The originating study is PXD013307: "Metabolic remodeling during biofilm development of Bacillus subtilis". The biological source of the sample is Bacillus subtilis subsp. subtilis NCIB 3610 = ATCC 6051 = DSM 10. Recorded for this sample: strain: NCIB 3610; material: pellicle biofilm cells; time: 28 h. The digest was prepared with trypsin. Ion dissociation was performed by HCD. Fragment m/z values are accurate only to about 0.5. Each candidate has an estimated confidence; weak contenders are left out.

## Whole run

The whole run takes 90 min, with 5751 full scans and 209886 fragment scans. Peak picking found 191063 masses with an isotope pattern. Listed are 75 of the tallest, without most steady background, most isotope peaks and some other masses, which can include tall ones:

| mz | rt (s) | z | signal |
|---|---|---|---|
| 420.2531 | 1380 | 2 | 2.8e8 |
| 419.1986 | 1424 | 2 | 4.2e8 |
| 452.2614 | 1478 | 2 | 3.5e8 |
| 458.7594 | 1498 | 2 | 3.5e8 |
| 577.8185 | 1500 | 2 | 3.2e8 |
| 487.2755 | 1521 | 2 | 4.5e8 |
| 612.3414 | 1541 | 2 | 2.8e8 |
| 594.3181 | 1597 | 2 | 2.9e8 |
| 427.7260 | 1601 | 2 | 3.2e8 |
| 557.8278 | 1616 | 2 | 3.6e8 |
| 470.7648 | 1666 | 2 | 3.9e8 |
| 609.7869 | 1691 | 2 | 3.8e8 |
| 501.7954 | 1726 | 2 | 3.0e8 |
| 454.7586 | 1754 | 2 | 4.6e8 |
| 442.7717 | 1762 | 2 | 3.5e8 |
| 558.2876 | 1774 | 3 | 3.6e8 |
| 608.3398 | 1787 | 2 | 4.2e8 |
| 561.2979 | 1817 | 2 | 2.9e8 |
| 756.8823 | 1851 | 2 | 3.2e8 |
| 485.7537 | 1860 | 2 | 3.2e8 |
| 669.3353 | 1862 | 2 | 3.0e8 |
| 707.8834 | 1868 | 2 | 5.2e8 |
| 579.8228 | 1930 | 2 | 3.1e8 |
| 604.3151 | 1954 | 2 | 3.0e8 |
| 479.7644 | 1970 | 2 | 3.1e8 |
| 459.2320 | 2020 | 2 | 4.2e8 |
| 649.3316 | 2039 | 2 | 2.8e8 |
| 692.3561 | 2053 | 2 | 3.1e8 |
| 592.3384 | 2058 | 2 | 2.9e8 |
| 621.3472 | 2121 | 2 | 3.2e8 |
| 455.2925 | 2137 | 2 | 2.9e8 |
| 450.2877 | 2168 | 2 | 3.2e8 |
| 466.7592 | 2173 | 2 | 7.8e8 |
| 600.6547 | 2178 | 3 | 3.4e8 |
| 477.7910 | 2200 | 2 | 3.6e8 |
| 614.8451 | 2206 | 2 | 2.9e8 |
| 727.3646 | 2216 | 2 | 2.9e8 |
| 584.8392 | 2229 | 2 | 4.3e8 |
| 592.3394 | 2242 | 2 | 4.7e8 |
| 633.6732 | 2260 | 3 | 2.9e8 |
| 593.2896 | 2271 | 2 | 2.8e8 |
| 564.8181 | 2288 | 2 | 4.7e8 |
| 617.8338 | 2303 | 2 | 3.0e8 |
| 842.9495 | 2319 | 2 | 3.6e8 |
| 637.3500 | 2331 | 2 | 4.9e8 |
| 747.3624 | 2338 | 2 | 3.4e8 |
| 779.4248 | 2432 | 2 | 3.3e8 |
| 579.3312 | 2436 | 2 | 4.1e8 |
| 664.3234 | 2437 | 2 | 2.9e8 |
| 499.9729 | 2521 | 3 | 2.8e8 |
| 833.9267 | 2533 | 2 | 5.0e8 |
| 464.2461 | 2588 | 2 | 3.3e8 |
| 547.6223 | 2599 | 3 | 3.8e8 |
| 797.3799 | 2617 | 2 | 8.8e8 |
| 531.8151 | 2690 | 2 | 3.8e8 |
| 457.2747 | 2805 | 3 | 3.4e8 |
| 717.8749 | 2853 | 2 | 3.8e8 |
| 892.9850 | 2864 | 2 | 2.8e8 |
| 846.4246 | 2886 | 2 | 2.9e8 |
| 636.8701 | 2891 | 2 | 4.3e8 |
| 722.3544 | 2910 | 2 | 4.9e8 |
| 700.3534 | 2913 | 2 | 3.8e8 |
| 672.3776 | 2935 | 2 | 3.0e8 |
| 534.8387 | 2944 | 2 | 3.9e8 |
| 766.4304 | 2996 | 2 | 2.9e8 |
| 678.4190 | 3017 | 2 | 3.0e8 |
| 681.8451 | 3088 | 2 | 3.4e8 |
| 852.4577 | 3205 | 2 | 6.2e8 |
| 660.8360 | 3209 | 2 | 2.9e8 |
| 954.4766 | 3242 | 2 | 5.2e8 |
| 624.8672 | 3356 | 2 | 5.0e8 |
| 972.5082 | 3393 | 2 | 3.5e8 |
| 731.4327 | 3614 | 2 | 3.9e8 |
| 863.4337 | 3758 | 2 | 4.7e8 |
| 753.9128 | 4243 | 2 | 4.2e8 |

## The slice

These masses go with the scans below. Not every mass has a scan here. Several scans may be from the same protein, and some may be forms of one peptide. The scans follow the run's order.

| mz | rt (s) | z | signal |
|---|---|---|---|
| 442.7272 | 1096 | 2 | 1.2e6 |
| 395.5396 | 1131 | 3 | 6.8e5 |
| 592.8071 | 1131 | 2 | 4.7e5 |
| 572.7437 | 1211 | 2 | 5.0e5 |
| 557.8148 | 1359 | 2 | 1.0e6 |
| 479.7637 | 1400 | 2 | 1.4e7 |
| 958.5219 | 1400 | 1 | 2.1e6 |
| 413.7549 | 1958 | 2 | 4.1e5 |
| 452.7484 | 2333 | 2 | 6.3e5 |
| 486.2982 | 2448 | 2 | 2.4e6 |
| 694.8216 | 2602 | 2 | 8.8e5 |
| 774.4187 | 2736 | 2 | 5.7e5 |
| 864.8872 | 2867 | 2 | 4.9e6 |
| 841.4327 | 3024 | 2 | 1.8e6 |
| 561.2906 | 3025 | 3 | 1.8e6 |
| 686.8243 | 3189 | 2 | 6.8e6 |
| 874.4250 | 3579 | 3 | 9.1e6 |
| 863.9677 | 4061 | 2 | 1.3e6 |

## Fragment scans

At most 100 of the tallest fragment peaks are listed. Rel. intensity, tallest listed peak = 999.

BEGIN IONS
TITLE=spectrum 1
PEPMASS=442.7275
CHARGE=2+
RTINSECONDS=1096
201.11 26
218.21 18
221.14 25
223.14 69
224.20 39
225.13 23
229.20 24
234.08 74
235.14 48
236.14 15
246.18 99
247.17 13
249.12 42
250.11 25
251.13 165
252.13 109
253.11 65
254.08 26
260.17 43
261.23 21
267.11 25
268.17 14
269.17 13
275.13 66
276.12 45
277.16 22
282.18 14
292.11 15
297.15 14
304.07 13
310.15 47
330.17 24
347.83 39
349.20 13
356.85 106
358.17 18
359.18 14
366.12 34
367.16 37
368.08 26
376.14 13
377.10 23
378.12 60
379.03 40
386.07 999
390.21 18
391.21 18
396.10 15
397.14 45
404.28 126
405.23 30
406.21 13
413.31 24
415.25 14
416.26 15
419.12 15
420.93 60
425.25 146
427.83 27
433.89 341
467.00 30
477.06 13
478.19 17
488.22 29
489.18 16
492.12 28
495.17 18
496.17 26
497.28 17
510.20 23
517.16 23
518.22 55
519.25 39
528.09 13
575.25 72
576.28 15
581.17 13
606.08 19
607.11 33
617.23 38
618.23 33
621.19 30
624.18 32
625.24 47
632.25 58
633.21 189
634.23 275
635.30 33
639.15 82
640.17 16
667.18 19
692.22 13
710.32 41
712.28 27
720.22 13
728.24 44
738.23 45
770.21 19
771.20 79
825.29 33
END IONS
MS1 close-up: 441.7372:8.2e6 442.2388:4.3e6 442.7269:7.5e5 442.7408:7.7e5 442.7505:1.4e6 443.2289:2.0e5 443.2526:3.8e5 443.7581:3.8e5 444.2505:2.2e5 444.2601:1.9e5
Putative peptide: DGHSIEVK
Match confidence: near certain
Other possibilities: nothing close
Annotation: 246.18 y2, 310.15 b3, 356.85 y6^2+, 397.14 b4, 433.89 precursor-H2O^2+, 488.22 y4, 510.20 b5, 575.25 y5, 576.28 y5 M+1, 639.15 b6, 640.17 b6 M+1

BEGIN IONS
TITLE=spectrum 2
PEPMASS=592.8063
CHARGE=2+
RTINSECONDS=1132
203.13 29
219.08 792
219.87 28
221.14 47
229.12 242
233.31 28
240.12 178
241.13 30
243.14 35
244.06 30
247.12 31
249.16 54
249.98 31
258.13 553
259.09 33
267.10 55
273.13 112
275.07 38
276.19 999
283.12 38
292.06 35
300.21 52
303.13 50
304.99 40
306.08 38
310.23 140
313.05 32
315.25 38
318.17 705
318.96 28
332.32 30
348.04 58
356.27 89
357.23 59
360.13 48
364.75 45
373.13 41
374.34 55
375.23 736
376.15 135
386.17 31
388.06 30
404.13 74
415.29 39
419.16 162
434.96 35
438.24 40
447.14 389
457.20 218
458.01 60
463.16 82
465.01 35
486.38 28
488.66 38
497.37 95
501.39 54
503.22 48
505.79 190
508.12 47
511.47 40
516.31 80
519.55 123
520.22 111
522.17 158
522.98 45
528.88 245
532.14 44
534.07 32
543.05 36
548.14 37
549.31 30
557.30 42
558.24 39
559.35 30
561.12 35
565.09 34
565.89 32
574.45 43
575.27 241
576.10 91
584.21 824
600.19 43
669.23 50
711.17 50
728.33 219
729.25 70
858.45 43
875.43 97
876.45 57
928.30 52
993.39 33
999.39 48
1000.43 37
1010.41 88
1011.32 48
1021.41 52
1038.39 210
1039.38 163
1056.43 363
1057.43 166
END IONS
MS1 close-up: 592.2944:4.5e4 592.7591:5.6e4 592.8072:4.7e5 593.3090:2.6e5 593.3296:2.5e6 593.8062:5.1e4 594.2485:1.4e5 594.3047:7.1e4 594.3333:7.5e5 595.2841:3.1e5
Putative peptide: KGSSRPDFYK
Match confidence: near certain
Other possibilities: nothing close
Annotation: 273.13 b3, 310.23 y2, 360.13 b4, 457.20 y3, 458.01 y3 M+1, 516.31 b5, 528.88 y9^2+, 584.21 precursor-H2O^2+, 669.23 y5, 728.33 b7, 729.25 b7 M+1, 858.45 b8-NH3, 875.43 b8, 876.45 b8 M+1, 999.39 y8, 1000.43 y8 M+1, 1021.41 b9-NH3, 1038.39 b9, 1039.38 b9 M+1, 1056.43 y9, 1057.43 y9 M+1

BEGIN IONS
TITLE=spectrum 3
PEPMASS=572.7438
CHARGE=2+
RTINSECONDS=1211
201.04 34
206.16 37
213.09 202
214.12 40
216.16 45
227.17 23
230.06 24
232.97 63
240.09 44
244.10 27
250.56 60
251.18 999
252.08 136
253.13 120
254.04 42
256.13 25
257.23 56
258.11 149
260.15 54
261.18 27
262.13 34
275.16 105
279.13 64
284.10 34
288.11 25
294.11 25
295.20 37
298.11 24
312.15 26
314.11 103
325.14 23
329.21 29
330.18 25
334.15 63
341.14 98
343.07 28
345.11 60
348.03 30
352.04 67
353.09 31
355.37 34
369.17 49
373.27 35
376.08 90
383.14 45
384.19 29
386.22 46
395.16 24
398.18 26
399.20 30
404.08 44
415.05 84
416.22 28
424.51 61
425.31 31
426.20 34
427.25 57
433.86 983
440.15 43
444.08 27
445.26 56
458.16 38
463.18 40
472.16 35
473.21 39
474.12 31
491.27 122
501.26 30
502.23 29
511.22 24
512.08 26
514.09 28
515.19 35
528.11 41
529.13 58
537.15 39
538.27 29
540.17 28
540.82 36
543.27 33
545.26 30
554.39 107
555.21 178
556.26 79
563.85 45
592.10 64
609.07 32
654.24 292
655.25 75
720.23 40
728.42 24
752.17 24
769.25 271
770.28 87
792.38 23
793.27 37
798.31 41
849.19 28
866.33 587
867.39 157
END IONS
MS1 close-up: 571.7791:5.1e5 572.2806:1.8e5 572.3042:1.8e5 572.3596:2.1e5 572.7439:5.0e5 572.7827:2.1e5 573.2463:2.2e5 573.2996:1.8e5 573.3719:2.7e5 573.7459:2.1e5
Putative peptide: DYPDYSEQK
Match confidence: near certain
Other possibilities: nothing close
Annotation: 251.18 a2, 258.11 y2-NH3, 275.16 y2, 279.13 b2, 376.08 b3, 386.22 y3-H2O, 433.86 y7^2+, 491.27 y4, 654.24 b5 or y5, 769.25 y6, 770.28 y6 M+1, 866.33 y7, 867.39 y7 M+1

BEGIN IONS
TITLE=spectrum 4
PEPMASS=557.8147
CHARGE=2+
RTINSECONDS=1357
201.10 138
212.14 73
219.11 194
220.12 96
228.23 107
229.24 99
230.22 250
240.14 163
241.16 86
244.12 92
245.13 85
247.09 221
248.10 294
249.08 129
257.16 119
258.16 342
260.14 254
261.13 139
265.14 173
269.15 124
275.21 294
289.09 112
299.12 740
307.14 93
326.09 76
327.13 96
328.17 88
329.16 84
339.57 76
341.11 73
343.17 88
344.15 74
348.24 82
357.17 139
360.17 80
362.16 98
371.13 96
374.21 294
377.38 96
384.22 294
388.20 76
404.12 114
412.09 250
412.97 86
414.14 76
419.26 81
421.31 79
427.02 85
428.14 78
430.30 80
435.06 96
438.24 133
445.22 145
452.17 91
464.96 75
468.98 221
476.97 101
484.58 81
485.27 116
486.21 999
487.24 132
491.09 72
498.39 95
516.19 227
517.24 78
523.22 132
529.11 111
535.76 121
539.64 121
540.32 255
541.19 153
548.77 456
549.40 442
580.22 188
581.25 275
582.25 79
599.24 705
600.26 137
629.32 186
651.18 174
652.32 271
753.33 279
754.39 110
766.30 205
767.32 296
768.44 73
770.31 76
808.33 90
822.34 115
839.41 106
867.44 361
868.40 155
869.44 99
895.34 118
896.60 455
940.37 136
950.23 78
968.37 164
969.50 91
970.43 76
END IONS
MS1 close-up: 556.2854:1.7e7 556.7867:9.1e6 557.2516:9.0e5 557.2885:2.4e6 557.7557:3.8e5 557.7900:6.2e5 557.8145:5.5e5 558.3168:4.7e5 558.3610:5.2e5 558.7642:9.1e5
Putative peptide: RLTDLPGNTK
Match confidence: near certain
Other possibilities: nothing close
Annotation: 248.10 y2, 343.17 a3, 362.16 y3, 371.13 b3, 419.26 y4, 486.21 b4, 487.24 b4 M+1, 516.19 y5, 517.24 y5 M+1, 548.77 precursor-H2O^2+, 581.25 b5-H2O, 599.24 b5, 600.26 b5 M+1, 629.32 y6, 753.33 b7, 754.39 b7 M+1, 867.44 b8, 868.40 b8 M+1, 968.37 b9, 969.50 b9 M+1

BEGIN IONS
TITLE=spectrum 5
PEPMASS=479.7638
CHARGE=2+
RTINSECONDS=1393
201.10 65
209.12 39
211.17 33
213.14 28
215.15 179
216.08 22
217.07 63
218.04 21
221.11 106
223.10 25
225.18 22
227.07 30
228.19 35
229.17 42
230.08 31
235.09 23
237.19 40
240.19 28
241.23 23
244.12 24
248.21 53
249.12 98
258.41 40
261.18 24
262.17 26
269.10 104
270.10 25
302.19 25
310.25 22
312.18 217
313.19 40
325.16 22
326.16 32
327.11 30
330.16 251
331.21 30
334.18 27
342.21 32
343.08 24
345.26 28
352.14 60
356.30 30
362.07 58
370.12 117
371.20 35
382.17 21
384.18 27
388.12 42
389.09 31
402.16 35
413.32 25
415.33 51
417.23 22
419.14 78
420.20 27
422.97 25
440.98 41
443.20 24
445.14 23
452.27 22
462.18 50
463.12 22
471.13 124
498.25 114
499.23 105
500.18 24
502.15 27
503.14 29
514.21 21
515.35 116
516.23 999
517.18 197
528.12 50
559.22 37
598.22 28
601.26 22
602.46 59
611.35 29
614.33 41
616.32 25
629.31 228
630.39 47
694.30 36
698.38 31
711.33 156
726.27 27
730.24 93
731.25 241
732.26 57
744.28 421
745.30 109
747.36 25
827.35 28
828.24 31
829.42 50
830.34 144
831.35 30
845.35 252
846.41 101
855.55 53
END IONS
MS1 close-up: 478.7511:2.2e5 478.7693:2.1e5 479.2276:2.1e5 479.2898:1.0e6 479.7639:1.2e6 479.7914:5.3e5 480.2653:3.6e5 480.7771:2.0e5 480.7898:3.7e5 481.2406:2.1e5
Against scan 4, this peptide measures about 156.10 Da lighter. The peaks in common include scan 4's y2, y3, y4, y5 and y6. Shifted by that mass: scan 4's b3 to 215.15 (b2 here), b4 to 330.16 (b3 here), b5 to 443.20 (b4 here), b8 to 711.33 (b7 here).
Putative peptide: LTDLPGNTK
Match confidence: near certain
Other possibilities: nothing close
Annotation: 215.15 b2, 248.21 y2, 302.19 a3, 312.18 b3-H2O, 330.16 b3, 362.07 y3, 402.16 y4-NH3, 419.14 y4, 420.20 y4 M+1, 443.20 b4, 498.25 y5-H2O, 516.23 y5, 517.18 y5 M+1, 611.35 y6-H2O, 629.31 y6, 630.39 y6 M+1, 694.30 b7-NH3, 711.33 b7, 744.28 y7, 745.30 y7 M+1, 827.35 y8-H2O, 845.35 y8, 846.41 y8 M+1

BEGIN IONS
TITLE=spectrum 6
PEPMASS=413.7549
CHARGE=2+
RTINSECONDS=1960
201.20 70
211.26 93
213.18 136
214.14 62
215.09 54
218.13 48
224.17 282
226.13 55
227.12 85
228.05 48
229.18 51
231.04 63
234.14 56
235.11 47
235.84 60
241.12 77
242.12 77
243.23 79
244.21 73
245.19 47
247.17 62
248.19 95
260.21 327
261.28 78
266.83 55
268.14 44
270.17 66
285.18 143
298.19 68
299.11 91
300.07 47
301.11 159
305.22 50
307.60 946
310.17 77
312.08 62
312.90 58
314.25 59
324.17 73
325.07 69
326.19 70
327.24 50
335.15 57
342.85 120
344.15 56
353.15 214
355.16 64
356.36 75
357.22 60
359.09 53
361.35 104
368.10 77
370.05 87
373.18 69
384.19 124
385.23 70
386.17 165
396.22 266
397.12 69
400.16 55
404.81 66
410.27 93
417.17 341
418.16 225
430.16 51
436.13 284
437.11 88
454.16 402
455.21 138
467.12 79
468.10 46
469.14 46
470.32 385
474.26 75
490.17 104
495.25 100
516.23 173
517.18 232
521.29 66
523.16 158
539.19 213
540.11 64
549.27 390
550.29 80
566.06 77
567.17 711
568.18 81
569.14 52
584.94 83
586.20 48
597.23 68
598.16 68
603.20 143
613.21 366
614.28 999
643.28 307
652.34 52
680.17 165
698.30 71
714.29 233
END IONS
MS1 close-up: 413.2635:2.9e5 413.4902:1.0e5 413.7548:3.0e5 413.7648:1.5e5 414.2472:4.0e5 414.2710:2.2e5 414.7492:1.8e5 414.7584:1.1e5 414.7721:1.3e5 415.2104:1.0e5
Putative peptide: VLPQEIK
Match confidence: long shot
Other possibilities: PDQLILK (long shot)
Annotation (first sequence): 213.18 b2, 260.21 y2, 307.60 y5^2+, 310.17 b3, 517.18 y4, 567.17 b5, 568.18 b5 M+1, 597.23 y5-NH3, 614.28 y5

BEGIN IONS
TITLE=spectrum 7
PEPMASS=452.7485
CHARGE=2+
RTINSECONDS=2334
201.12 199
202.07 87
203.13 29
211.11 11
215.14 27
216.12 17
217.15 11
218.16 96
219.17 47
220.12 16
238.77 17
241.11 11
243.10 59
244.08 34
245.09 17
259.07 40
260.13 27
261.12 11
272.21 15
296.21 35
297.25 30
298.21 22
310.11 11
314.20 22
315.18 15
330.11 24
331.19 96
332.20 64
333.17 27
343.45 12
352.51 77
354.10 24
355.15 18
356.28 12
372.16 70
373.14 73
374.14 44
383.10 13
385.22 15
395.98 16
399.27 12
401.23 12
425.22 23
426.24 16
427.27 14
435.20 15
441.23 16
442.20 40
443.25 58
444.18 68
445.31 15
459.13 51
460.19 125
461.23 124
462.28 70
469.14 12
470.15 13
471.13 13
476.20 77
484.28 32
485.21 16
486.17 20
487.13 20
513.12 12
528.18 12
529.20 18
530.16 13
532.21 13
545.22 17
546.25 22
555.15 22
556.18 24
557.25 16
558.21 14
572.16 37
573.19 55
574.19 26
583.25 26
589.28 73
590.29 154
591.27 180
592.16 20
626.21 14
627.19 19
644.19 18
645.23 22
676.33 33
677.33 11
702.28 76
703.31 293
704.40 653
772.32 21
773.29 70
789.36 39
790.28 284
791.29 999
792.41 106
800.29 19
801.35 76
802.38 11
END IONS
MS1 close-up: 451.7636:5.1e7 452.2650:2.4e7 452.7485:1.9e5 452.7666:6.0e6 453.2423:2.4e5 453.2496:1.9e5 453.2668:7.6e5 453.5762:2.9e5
Putative peptide: [Acetyl]-AAFQIANK
Match confidence: toss-up
Other possibilities: nothing close
Annotation: 243.10 y2-H2O, 442.20 b4-H2O, 443.25 b4-NH3, 460.19 b4, 703.31 y6-NH3, 791.29 y7, 792.41 y7 M+1

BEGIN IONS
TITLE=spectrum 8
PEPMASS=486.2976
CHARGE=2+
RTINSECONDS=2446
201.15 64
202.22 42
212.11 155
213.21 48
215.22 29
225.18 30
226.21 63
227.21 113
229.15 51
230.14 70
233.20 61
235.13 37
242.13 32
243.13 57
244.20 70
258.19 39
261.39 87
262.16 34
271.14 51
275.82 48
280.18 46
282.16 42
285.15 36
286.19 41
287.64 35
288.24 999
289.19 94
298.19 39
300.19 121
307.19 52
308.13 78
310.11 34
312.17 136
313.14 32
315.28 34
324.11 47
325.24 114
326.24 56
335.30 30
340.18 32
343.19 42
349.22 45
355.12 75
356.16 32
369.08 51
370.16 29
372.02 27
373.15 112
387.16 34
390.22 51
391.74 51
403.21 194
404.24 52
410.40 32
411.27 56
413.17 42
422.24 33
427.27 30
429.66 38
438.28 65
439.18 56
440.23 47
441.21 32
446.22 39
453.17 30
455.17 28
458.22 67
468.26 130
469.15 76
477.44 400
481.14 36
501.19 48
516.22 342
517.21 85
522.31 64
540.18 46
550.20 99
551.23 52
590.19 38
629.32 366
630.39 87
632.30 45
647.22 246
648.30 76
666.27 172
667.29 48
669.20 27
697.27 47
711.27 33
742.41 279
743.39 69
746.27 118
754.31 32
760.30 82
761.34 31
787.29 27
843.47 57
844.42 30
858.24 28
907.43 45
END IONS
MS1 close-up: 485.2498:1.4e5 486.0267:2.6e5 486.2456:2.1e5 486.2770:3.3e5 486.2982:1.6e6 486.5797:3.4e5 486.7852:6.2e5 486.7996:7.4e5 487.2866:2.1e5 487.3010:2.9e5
Putative peptide: QTIIIDIR
Match confidence: very likely
Other possibilities: nothing close
Annotation: 212.11 b2-H2O, 230.14 b2, 271.14 y2-NH3, 288.24 y2, 325.24 b3-H2O, 343.19 b3, 403.21 y3, 404.24 y3 M+1, 438.28 b4-H2O, 477.44 precursor-H2O^2+, 516.22 y4, 517.21 y4 M+1, 629.32 y5, 630.39 y5 M+1, 666.27 b6-H2O, 742.41 y6, 743.39 y6 M+1, 843.47 y7, 844.42 y7 M+1

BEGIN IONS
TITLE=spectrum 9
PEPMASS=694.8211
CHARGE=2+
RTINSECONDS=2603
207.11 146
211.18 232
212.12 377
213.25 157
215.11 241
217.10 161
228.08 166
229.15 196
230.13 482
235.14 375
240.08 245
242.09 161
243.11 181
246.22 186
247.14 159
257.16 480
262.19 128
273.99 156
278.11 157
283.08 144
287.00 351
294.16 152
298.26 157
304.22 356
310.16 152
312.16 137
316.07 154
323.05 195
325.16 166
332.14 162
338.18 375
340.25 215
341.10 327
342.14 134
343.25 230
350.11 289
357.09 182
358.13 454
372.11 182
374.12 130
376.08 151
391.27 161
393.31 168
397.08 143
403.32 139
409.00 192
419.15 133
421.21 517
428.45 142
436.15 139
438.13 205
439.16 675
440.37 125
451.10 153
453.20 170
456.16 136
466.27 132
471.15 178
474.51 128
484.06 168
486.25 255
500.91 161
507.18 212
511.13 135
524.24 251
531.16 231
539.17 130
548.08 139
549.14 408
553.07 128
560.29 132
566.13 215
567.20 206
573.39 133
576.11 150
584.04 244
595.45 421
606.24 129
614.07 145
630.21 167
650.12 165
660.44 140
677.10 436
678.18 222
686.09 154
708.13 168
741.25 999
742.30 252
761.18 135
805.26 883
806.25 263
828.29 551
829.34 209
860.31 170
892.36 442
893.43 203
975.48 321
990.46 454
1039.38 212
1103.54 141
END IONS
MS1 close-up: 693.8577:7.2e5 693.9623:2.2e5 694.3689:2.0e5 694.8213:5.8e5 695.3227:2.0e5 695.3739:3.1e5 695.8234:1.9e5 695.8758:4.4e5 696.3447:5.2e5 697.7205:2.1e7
Putative peptide: EGYFSPLAMM[Oxidation]AR
Match confidence: very likely
Other possibilities: EGYFSPLAM[Oxidation]MAR (long shot)
Annotation (first sequence): 228.08 y2-H2O, 229.15 y2-NH3, 246.22 y2, 332.14 b3-H2O, 350.11 b3, 393.31 y3, 524.24 y4, 566.13 b5-H2O, 584.04 b5, 595.45 y5, 686.09 precursor-H2O^2+, 708.13 y6, 805.26 y7, 806.25 y7 M+1, 892.36 y8, 893.43 y8 M+1, 1039.38 y9

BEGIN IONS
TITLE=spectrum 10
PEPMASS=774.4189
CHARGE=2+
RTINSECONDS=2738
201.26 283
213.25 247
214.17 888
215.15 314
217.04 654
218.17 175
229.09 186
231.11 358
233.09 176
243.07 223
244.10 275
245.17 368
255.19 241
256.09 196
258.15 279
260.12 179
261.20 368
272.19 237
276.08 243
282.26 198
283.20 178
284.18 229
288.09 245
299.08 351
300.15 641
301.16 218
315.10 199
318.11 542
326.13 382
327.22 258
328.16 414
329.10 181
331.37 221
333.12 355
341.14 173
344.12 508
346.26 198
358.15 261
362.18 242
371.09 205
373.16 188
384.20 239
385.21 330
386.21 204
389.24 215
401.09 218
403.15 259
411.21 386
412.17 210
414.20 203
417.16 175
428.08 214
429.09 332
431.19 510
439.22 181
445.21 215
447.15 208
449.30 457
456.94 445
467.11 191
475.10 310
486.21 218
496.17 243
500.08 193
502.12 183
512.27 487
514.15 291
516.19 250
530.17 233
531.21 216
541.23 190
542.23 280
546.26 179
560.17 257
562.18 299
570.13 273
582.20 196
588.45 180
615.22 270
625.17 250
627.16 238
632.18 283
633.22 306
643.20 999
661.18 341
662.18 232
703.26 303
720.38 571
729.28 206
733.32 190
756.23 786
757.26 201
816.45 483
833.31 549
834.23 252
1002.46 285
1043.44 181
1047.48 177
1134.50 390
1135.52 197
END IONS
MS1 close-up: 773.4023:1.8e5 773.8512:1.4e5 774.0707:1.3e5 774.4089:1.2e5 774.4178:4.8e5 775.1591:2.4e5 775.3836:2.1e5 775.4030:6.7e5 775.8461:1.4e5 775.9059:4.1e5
Putative peptide: AAALSSDVISALSSQK
Match confidence: near certain
Other possibilities: nothing close
Annotation: 214.17 b3, 258.15 y2-NH3, 362.18 y3, 414.20 b5, 449.30 y4, 562.18 y5, 633.22 y6, 720.38 y7, 833.31 y8, 834.23 y8 M+1, 1047.48 y10, 1134.50 y11, 1135.52 y11 M+1

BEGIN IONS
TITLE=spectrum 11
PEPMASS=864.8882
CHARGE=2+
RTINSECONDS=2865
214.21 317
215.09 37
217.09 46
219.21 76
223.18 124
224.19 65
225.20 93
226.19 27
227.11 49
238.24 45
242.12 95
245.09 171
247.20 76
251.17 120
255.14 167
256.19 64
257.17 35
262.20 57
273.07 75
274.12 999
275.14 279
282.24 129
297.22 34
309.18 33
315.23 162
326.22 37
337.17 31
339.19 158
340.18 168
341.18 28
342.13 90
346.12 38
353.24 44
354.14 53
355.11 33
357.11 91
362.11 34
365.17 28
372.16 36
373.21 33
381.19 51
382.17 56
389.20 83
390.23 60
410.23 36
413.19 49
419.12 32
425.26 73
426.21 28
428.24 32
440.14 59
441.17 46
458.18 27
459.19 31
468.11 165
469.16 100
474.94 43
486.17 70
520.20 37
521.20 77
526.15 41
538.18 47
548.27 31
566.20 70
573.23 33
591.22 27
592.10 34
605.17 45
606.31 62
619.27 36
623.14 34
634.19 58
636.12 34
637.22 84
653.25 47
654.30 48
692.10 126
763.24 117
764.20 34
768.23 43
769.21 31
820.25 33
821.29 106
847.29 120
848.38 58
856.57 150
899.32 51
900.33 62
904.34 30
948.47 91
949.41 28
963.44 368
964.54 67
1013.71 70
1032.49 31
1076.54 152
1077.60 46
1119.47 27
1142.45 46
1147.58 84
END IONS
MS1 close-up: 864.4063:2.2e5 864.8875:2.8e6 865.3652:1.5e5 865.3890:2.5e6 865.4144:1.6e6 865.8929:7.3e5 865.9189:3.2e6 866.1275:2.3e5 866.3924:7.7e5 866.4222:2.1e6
Putative peptide: GQSVSEEIMDDLYDK
Match confidence: very likely
Other possibilities: nothing close
Annotation: 245.09 a3 or y2-NH3, 255.14 b3-H2O, 262.20 y2, 273.07 b3, 354.14 b4-H2O, 372.16 b4, 425.26 y3, 426.21 y3 M+1, 459.19 b5, 538.18 y4, 653.25 y5, 768.23 y6, 899.32 y7, 1076.54 b10, 1077.60 b10 M+1

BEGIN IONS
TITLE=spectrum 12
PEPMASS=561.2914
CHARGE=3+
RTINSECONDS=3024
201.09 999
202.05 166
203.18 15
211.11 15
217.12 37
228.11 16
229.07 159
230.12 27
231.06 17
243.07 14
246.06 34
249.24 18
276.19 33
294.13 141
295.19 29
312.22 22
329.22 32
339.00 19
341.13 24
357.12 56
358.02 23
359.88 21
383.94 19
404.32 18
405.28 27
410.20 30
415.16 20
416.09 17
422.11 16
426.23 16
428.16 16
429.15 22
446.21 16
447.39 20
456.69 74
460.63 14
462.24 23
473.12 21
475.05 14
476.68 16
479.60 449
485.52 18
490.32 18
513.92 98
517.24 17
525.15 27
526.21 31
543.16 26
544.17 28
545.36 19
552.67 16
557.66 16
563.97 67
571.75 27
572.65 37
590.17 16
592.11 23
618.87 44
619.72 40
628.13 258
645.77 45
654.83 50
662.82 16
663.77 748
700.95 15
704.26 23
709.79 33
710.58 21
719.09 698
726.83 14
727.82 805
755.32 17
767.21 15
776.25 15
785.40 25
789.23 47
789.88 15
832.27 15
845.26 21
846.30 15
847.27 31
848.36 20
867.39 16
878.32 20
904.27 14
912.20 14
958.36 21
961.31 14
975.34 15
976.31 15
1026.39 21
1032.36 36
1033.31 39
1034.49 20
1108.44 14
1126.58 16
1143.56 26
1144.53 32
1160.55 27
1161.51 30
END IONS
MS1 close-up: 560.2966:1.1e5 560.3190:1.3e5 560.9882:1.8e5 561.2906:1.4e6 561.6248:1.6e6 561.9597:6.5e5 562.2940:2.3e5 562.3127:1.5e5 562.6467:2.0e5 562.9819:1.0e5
Putative peptide: DIQAEVDRYIGQFK
Match confidence: near certain
Other possibilities: nothing close
Annotation: 201.09 a2, 229.07 b2, 294.13 y2, 329.22 a3, 357.12 b3, 410.20 b4-H2O, 462.24 y4-NH3, 513.92 y8^2+, 628.13 y10^2+, 663.77 y11^2+, 727.82 y12^2+, 1026.39 y8

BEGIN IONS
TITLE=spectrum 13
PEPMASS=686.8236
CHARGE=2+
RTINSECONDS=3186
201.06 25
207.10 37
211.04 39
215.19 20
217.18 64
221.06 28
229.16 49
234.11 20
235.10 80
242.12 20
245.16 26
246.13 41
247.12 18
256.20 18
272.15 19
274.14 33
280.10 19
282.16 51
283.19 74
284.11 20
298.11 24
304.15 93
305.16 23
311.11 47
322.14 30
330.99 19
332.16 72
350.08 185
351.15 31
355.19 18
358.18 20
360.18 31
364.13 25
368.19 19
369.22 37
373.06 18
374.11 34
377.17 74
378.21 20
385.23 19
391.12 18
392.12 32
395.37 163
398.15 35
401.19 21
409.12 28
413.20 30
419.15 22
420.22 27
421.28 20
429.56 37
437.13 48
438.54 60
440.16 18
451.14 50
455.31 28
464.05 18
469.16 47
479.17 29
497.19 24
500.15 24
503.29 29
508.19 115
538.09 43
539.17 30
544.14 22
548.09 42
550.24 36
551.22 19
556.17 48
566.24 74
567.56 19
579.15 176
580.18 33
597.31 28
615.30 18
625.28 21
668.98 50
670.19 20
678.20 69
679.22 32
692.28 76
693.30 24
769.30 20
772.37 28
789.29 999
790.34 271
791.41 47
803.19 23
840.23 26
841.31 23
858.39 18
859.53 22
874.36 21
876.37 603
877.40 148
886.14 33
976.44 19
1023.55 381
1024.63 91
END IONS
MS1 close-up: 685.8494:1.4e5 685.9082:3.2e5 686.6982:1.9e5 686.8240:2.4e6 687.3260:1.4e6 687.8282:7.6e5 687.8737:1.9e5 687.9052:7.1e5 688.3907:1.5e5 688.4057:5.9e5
Against scan 9, this peptide measures about 15.99 Da lighter. The peaks in common include scan 9's b3 and y2. Moved by the same mass: scan 9's y3 to 377.17, y4 to 508.19, y5 to 579.15, y6 to 692.28, y7 to 789.29.
Putative peptide: EGYFSPLAMMAR
Match confidence: near certain
Other possibilities: nothing close
Annotation: 246.13 y2, 322.14 a3, 332.16 b3-H2O, 350.08 b3, 351.15 b3 M+1, 377.17 y3, 378.21 y3 M+1, 395.37 y7^2+, 469.16 a4, 479.17 b4-H2O, 497.19 b4, 508.19 y4, 556.17 a5, 566.24 b5-H2O, 579.15 y5, 580.18 y5 M+1, 692.28 y6, 693.30 y6 M+1, 772.37 y7-NH3, 789.29 y7, 790.34 y7 M+1, 876.37 y8, 877.40 y8 M+1, 1023.55 y9, 1024.63 y9 M+1

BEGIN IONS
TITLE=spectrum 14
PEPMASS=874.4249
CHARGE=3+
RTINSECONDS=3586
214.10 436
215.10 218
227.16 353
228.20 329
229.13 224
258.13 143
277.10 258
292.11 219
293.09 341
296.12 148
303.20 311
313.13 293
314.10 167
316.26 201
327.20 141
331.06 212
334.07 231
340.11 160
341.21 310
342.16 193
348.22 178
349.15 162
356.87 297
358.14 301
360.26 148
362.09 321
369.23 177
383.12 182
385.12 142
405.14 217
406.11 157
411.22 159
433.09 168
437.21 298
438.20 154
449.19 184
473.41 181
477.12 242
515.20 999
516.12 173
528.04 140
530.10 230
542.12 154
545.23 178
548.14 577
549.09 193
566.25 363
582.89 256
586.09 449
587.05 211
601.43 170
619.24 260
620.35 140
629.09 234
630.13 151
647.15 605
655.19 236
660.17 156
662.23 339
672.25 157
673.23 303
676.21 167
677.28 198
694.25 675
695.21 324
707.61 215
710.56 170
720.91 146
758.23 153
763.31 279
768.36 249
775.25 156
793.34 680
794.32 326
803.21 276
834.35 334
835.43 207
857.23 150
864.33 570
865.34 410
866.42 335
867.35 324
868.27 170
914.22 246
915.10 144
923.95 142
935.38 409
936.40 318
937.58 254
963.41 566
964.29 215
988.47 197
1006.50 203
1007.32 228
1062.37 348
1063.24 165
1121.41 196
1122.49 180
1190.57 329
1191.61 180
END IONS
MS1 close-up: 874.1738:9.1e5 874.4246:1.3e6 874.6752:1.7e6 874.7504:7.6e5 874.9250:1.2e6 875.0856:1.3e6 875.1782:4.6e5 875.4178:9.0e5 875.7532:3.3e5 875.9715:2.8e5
Putative peptide: not identified

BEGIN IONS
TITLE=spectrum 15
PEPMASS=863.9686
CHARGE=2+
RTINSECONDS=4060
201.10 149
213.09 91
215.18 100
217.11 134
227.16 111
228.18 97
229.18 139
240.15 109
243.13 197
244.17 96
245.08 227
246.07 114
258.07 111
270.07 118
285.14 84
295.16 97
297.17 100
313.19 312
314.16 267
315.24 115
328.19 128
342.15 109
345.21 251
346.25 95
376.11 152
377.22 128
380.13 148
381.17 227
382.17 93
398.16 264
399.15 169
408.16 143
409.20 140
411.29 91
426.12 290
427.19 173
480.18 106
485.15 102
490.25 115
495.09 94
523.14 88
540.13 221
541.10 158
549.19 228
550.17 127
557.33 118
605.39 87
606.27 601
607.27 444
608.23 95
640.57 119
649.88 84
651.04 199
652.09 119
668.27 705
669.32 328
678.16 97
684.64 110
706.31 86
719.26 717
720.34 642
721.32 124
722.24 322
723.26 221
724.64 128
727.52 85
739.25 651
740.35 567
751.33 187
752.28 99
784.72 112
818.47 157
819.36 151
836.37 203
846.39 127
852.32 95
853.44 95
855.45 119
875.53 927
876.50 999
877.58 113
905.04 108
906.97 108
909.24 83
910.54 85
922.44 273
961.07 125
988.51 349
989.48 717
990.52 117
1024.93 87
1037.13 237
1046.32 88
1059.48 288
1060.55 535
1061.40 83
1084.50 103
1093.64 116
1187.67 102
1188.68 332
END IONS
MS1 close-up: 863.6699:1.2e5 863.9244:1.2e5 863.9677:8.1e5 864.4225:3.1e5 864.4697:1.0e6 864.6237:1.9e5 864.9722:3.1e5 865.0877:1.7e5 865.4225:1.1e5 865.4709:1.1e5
Putative peptide: [Gln->pyro-Glu]-QNSLNQALGVLGGFGLR
Match confidence: near certain
Other possibilities: nothing close
Annotation: 270.07 y2-H2O, 285.14 a3, 313.19 b3, 345.21 y3, 398.16 a4, 408.16 b4-H2O, 426.12 b4, 523.14 b5-NH3, 540.13 b5, 549.19 y5, 606.27 y6, 668.27 b6, 669.32 b6 M+1, 719.26 y7, 722.24 b7-NH3, 739.25 b7, 818.47 y8, 852.32 b8, 875.53 y9, 909.24 b9, 988.51 y10, 1059.48 y11, 1187.67 y12

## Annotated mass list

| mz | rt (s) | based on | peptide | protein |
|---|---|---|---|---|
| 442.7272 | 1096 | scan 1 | DGHSIEVK | zpaO |
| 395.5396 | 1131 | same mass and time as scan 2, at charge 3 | KGSSRPDFYK | zpaO |
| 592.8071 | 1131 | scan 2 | KGSSRPDFYK | zpaO |
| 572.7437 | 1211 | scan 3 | DYPDYSEQK | zpaO |
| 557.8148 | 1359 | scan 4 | RLTDLPGNTK | zpaO |
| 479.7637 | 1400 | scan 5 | LTDLPGNTK | zpaO |
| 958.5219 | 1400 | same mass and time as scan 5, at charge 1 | LTDLPGNTK | zpaO |
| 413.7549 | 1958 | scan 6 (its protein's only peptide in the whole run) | VLPQEIK (only a guess) | Kazal-like domain-containing protein (A0A8I1WK35), if the peptide is right (rests on one peptide) |
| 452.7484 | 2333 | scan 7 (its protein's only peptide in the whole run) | [Acetyl]-AAFQIANK (only a guess) | spsE, if the peptide is right (rests on one peptide) |
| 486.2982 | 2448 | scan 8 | QTIIIDIR | zpaO |
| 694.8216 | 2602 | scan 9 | EGYFSPLAMM[Oxidation]AR (site uncertain) | ypjD |
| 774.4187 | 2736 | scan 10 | AAALSSDVISALSSQK | csrA |
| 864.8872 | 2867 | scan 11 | GQSVSEEIMDDLYDK | zpaO |
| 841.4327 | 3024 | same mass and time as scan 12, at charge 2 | DIQAEVDRYIGQFK | ypjD |
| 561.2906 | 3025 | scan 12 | DIQAEVDRYIGQFK | ypjD |
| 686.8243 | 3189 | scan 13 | EGYFSPLAMMAR | ypjD |
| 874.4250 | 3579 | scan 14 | unassigned | - |
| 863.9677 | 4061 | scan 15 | [Gln->pyro-Glu]-QNSLNQALGVLGGFGLR | zpaO |

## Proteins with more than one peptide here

- Scans 1, 2, 3, 4, 5, 8, 11 and 15: 8 peptides of Phage integrase (zpaO, S5DPV4). These scans cover residues 384-400, 429-437, 450-467 and 491-523 of its 539 residues.
- Scans 9, 12 and 13: 2 peptides of Uncharacterized protein YpjD (ypjD, P42979). These scans cover residues 8-33 of its 111 residues.